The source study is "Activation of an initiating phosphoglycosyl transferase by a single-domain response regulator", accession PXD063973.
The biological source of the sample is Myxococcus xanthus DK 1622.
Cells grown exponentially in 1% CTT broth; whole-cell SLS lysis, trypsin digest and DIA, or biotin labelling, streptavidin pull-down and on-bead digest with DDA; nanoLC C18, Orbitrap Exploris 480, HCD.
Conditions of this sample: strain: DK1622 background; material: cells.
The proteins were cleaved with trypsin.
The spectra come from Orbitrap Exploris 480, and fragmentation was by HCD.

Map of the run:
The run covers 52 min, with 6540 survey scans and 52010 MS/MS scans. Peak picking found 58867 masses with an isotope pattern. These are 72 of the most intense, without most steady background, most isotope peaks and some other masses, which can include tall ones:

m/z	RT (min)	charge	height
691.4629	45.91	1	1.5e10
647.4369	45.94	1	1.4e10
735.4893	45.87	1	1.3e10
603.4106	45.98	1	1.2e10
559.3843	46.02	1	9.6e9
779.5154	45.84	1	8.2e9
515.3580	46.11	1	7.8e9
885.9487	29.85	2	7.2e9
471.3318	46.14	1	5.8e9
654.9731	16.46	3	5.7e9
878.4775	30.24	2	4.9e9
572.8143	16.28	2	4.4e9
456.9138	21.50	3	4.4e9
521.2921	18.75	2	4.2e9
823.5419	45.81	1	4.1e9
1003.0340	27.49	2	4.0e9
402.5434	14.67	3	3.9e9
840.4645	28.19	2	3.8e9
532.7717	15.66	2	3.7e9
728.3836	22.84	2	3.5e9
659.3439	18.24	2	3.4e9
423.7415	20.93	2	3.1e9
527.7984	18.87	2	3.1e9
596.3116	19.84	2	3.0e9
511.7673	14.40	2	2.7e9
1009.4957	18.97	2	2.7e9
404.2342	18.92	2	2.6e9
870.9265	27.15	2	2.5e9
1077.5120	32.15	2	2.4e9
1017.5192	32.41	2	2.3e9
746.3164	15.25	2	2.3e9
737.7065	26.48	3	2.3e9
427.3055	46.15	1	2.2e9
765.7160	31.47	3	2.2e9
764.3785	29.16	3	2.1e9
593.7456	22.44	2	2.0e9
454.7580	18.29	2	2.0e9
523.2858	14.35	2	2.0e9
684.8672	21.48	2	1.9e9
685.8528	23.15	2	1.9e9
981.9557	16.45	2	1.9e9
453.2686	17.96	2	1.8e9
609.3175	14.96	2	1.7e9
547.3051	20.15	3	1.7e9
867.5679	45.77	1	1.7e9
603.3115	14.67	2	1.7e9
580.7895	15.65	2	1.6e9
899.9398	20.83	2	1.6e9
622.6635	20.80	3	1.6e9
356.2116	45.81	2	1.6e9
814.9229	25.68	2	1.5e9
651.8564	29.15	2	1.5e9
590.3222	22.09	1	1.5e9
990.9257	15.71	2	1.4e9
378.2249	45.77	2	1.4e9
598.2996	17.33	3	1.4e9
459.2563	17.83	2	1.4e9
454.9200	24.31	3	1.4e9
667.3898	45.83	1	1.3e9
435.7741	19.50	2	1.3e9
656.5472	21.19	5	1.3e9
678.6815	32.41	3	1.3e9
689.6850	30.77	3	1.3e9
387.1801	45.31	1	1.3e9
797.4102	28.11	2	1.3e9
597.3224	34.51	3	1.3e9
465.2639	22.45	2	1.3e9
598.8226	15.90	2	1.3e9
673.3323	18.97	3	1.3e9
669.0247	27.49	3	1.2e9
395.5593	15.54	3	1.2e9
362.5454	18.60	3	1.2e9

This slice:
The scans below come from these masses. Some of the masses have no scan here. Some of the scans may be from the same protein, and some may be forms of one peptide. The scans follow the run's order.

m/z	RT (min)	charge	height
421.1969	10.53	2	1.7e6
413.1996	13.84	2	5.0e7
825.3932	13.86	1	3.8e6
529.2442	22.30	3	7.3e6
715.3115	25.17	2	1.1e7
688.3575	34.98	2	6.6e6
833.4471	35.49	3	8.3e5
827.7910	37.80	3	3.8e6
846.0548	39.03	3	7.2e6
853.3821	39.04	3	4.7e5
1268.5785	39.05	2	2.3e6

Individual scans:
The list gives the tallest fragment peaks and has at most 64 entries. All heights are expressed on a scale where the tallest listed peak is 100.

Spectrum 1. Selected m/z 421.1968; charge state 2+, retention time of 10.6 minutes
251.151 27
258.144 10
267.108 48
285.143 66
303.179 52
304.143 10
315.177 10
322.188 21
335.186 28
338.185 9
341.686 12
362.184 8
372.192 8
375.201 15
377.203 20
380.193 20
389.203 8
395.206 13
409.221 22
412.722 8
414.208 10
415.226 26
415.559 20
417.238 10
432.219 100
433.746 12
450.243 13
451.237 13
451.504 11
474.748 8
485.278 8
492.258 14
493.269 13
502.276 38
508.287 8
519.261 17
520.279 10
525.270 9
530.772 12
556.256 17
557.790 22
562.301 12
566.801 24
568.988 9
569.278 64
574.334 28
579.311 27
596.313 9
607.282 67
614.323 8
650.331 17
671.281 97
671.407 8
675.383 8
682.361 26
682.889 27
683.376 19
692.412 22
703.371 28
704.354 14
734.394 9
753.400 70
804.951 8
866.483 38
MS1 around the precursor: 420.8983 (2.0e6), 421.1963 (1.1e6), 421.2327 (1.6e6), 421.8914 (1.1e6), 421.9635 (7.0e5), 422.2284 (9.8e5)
Peak labels: 671.281 is y5; 607.282 is y5-64; 409.221 is y3; 556.256 is y4; 492.258 is y4-64; 258.144 is a3; 338.185 is y2
Candidate: AVDM[Oxidation]AYR
Probability correct: 0.90
Another precursor seems to contribute: KEHIAIHEAGR/3 at m/z 420.90, with 303.179 is y3; 395.206 is b3; 432.219 is y4; 508.287 is b4; 569.278 is y5; 682.361 is y6; 692.412 is b6; 753.400 is y7; 866.483 is y8

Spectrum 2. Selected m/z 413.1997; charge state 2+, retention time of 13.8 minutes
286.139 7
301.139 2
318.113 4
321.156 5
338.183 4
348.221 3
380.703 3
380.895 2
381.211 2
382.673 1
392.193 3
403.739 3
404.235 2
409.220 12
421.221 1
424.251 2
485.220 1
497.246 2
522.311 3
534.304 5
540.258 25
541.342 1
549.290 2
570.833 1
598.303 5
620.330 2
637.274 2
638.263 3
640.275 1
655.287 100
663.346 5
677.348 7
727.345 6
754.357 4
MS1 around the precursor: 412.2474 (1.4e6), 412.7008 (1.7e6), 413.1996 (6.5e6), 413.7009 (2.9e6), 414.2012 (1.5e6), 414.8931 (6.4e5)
Against scan 1, this peptide measures about 15.99 Da lighter. The peaks in common include that scan's y2 and y3. Shifted by that mass: that scan's y4 to 540.258, y5 to 655.287.
Peak labels: 655.287 is y5; 540.258 is y4; 409.220 is y3; 286.139 is b3; 321.156 is y2-17; 338.183 is y2; 318.113 is int(DMA); 754.357 is y6; 638.263 is y5-17; 392.193 is y3-17; 637.274 is y5-18
Candidate: AVDMAYR
Probability correct: 0.99

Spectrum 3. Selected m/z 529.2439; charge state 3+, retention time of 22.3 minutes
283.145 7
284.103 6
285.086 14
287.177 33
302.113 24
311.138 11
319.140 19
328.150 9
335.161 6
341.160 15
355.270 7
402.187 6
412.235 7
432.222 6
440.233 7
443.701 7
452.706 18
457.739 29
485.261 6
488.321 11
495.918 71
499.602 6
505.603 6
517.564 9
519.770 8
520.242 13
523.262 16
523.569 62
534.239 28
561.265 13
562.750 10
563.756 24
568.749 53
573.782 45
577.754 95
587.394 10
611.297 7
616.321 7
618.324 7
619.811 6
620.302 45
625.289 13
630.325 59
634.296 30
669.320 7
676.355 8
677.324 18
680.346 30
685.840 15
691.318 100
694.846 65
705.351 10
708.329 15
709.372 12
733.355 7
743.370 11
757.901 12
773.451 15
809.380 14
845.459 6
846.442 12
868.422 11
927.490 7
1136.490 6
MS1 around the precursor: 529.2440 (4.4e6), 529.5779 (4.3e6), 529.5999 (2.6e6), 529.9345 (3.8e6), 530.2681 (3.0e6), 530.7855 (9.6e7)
Peak labels: 691.318 is b12^2; 577.754 is b10^2; 523.569 is prec-17^3; 568.749 is b10-18^2; 634.296 is b11^2; 534.239 is b9^2; 302.113 is y2-17; 319.140 is y2; 452.706 is b8^2; 625.289 is b11-18^2; 443.701 is b8-18^2; 432.222 is y3; 402.187 is b7^2; 1136.490 is b10-18; 485.261 is b4
Candidate: RRGDSAC[Carbamidomethyl]TYSINW
Probability correct: 0.99

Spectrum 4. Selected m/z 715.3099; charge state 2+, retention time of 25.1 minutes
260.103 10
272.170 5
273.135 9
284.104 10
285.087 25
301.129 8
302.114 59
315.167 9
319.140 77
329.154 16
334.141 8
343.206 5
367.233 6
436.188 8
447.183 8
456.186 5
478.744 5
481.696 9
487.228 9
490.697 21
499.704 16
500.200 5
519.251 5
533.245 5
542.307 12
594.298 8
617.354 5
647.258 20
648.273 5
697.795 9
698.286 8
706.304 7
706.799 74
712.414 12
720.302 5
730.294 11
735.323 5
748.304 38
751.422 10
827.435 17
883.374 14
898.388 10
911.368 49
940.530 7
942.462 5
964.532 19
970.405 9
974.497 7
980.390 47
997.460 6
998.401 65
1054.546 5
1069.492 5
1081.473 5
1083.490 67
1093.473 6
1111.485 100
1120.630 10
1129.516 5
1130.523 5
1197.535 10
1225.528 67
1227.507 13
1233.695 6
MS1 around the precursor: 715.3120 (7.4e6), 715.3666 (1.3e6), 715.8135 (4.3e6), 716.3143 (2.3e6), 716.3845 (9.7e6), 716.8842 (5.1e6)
Relative to scan 3, the neutral mass is about 156.10 Da lighter. Recurring here: that scan's y2. Shifted by that mass, divided by the ion's charge: that scan's b4 to 329.154 (b3 here), b9^2 to 456.186 (b8^2 here), b10^2 to 499.704 (b9^2 here).
Peak labels: 1111.485 is b10; 319.140 is y2; 706.799 is prec-17^2; 1225.528 is b11; 1083.490 is a10; 998.401 is b9; 302.114 is y2-17; 911.368 is b8; 980.390 is b9-18; 748.304 is b7; 490.697 is b9-18^2; 647.258 is b6; 329.154 is b3; 499.704 is b9^2; 883.374 is a8; 730.294 is b7-18; 1197.535 is a11; 970.405 is a9; 487.228 is b5; 315.167 is int(SIN); 447.183 is b8-18^2; 301.129 is y2-18; 706.304 is prec-18^2; 1093.473 is b10-18; 456.186 is b8^2
Candidate: RGDSAC[Carbamidomethyl]TYSINW
Probability correct: 0.99

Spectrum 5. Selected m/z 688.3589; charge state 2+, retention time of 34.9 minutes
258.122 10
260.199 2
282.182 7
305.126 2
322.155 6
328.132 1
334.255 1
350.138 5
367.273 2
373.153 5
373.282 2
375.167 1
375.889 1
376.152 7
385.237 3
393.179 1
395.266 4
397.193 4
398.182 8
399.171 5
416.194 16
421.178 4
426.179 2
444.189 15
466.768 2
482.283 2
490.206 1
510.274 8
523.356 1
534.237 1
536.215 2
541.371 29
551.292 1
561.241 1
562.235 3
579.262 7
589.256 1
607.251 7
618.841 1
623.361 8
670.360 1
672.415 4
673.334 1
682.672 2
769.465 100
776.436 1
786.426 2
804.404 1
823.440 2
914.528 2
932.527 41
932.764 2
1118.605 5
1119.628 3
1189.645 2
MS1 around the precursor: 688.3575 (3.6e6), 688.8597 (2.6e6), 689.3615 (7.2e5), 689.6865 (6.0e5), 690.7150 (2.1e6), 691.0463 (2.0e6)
Peak labels: 769.465 is y7; 932.527 is y8; 541.371 is y5; 416.194 is a4; 444.189 is b4; 258.122 is int(AW); 623.361 is int(PMPALL); 510.274 is int(PMPAL); 282.182 is int(PAL); 607.251 is b5; 1118.605 is y9; 373.153 is int(DAW); 397.193 is int(PMPA); 672.415 is y6; 395.266 is int(PALL); 385.237 is y7^2; 426.179 is b4-18; 466.768 is y8^2; 536.215 is int(DAWY); 373.282 is y3; 260.199 is y2; 1189.645 is y10; 551.292 is y9-17^2
Candidate: ADAWYPMPALLK
Probability correct: 0.99

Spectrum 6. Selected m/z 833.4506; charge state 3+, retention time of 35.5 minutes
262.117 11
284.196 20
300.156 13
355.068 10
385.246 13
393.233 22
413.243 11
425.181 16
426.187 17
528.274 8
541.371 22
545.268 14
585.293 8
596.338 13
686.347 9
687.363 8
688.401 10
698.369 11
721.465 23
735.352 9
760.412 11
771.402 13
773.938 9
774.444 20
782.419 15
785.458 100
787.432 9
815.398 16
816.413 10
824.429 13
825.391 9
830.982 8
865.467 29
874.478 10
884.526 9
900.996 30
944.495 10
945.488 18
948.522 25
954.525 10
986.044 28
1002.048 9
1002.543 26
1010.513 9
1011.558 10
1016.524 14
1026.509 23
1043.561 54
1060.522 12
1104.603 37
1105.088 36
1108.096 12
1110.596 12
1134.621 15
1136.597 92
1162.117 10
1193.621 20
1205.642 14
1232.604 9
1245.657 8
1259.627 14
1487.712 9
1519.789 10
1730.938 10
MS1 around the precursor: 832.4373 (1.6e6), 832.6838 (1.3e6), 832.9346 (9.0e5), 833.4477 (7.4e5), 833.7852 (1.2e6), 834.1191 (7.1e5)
Peak labels: 785.458 is y7; 1136.597 is y21^2; 1043.561 is y19^2; 900.996 is y16^2; 865.467 is y15^2; 986.044 is y18^2; 948.522 is y8; 721.465 is y7-64; 393.233 is y7^2; 541.371 is y5; 284.196 is b3; 1134.621 is y9; 1205.642 is y10; 300.156 is int(LGE); 596.338 is int(PLKADA); 385.246 is a4; 1108.096 is y20^2; 413.243 is b4; 698.369 is b7; 760.412 is y13^2; 1011.558 is y19-64^2; 688.401 is y6; 1519.789 is y13; 884.526 is y8-64; 528.274 is b5; 585.293 is b6; 687.363 is y12-18^2
Candidate: ILGEN[Deamidated]GIAPLKADAWYPM[Oxidation]PALLK
Probability correct: 0.99

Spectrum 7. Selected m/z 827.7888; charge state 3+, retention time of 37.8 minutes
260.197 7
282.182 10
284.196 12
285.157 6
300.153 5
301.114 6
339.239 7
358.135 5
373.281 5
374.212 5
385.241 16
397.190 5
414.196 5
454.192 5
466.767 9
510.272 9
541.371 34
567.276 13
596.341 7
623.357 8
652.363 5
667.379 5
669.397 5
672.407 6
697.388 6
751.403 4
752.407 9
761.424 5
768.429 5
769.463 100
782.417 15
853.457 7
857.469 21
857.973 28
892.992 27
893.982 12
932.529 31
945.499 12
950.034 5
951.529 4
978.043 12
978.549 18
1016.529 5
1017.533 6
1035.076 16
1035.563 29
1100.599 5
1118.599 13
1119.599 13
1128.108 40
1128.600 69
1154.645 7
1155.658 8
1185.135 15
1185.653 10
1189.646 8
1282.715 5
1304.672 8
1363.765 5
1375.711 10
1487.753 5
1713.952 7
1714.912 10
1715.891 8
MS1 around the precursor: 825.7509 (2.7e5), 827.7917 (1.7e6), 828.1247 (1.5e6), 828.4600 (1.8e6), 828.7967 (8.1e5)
Against scan 5, the neutral mass is about 1105.64 Da heavier. Recurring here: scan 5's y5, y6, y7, y7^2, y8, y8^2, y9 and y10.
Peak labels: 769.463 is y7; 1128.600 is y21^2+i; 1128.108 is y21^2; 541.371 is y5; 932.529 is y8; 857.973 is y15^2+i; 892.992 is y16^2; 857.469 is y15^2; 978.549 is b10; 385.241 is y7^2; 1035.076 is y19^2; 567.276 is b6-17; 1119.599 is y21-17^2; 1118.599 is y9; 284.196 is b3; 978.043 is y18^2; 1375.711 is y12; 282.182 is int(IAP); 752.407 is y13^2; 466.767 is y8^2; 510.272 is int(PMPAL); 1189.646 is y10; 1304.672 is y11; 623.357 is int(PMPALL); 260.197 is y2; 339.239 is int(PLK); 1713.952 is y15; 596.341 is int(PLKADA); 672.407 is y6; 697.388 is b7; 301.114 is int(GEN); 285.157 is int(NGI); 414.196 is int(LGEN); 300.153 is int(LGE); 1363.765 is b14; 373.281 is y3; 768.429 is b8; 358.135 is int(GENG); 669.397 is a7; 397.190 is int(PMPA); 751.403 is b8-17
Candidate: ILGENGIAPLKADAWYPMPALLK
Probability correct: 0.99

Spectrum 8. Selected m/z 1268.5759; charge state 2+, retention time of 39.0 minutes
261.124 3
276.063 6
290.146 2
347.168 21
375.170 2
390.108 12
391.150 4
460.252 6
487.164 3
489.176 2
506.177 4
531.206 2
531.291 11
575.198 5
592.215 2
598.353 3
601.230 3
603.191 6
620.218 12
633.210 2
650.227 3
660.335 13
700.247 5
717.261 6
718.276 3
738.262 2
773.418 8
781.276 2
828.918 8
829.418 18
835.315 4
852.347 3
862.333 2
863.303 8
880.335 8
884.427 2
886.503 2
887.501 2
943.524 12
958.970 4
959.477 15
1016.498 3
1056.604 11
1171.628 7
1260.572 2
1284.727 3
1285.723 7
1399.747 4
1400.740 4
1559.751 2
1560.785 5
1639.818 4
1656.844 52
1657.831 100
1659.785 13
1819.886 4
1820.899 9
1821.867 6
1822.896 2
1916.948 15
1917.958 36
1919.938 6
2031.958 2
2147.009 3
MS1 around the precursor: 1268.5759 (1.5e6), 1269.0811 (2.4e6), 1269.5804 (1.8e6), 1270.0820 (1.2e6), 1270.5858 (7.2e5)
Peak labels: 1656.844 is y15; 347.168 is y3; 1916.948 is y17; 660.335 is y6; 390.108 is int(C[Carbamidomethyl]DN); 943.524 is y9; 620.218 is b5; 1056.604 is y10; 531.291 is y5; 1820.899 is y16+i; 880.335 is b7; 828.918 is y15^2; 863.303 is b7-17; 773.418 is y7; 1171.628 is y11; 460.252 is y4; 276.063 is int(C[Carbamidomethyl]D); 603.191 is b5-17; 717.261 is b6; 700.247 is b6-17; 1400.740 is y13+i; 1639.818 is y15-17; 506.177 is b4; 958.970 is y17^2; 1819.886 is y16; 1399.747 is y13; 391.150 is b3; 601.230 is int(PC[Carbamidomethyl]DLD); 1284.727 is y12; 487.164 is int(C[Carbamidomethyl]DNP); 261.124 is int(PY); 290.146 is y2; 887.501 is y8+i; 489.176 is int(VC[Carbamidomethyl]DN); 886.503 is y8; 862.333 is b7-18; 375.170 is int(NPY)
Candidate: MVC[Carbamidomethyl]DNPYPC[Carbamidomethyl]DLDLGLIEAIGDR
Probability correct: 0.99

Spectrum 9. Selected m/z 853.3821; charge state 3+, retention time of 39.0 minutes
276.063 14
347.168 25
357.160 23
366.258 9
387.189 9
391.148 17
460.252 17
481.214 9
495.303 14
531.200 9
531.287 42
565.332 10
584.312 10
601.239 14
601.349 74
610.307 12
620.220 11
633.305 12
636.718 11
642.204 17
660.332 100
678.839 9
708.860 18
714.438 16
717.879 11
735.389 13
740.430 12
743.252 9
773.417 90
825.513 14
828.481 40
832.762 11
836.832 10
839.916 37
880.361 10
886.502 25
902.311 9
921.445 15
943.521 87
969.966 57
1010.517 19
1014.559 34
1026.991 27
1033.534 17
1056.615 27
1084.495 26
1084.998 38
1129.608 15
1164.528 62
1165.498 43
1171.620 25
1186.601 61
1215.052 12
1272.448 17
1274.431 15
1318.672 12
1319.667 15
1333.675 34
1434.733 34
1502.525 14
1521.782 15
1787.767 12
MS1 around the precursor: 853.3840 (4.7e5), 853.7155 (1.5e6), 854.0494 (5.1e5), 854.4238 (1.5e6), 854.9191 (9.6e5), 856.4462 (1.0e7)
Against scan 8, this peptide measures about 21.99 Da heavier. Recurring here: scan 8's y4, y5, y6, y7, y8, y9, y10 and y11. Shifted by that mass, divided by the ion's charge: that scan's y15^2 to 839.916, y17^2 to 969.966.
Peak labels: 660.332 is y6; 773.417 is y7; 943.521 is y9; 1164.528 is y20^2; 969.966 is y17^2; 531.287 is y5; 1084.998 is y19^2+i; 839.916 is y15^2; 1026.991 is y18^2; 1056.615 is y10; 1084.495 is y19^2; 1171.620 is y11; 347.168 is y3; 886.502 is y8; 391.148 is b3; 460.252 is y4; 921.445 is y16^2; 1274.431 is b10; 276.063 is int(C[Carbamidomethyl]D); 1502.525 is b12; 620.220 is b5
Candidate: MVC[Carbamidomethyl]DNPYPC[Carbamidomethyl]DLDLGLIEAIGDR with a sodium ion in place of a proton (+21.982 Da); the site is not settled
Probability correct: 0.90

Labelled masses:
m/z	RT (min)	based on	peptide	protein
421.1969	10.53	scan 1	AVDM[Oxidation]AYR	4-vinyl reductase 4VR domain-containing protein (Q1CXK1)
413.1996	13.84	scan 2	AVDMAYR	4-vinyl reductase 4VR domain-containing protein (Q1CXK1)
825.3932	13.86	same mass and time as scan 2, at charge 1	AVDMAYR	4-vinyl reductase 4VR domain-containing protein (Q1CXK1)
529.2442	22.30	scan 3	RRGDSAC[Carbamidomethyl]TYSINW	4-vinyl reductase 4VR domain-containing protein (Q1CXK1)
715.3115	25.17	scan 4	RGDSAC[Carbamidomethyl]TYSINW	4-vinyl reductase 4VR domain-containing protein (Q1CXK1)
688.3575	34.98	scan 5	ADAWYPMPALLK	4-vinyl reductase 4VR domain-containing protein (Q1CXK1)
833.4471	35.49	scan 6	ILGEN[Deamidated]GIAPLKADAWYPM[Oxidation]PALLK	4-vinyl reductase 4VR domain-containing protein (Q1CXK1)
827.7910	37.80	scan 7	ILGENGIAPLKADAWYPMPALLK	4-vinyl reductase 4VR domain-containing protein (Q1CXK1)
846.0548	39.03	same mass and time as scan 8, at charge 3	MVC[Carbamidomethyl]DNPYPC[Carbamidomethyl]DLDLGLIEAIGDR	4-vinyl reductase 4VR domain-containing protein (Q1CXK1)
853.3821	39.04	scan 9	MVC[Carbamidomethyl]DNPYPC[Carbamidomethyl]DLDLGLIEAIGDR with a sodium ion in place of a proton (+21.982 Da) (unlocalised)	4-vinyl reductase 4VR domain-containing protein (Q1CXK1)
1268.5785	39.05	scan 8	MVC[Carbamidomethyl]DNPYPC[Carbamidomethyl]DLDLGLIEAIGDR	4-vinyl reductase 4VR domain-containing protein (Q1CXK1)

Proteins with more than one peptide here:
- Scans 1, 2, 3, 4, 5, 6, 7, 8 and 9: 6 peptides of 4-vinyl reductase 4VR domain-containing protein (MXAN_6755, Q1CXK1). These scans cover residues 46-68, 108-114, 138-159 and 179-191 of its 191 residues.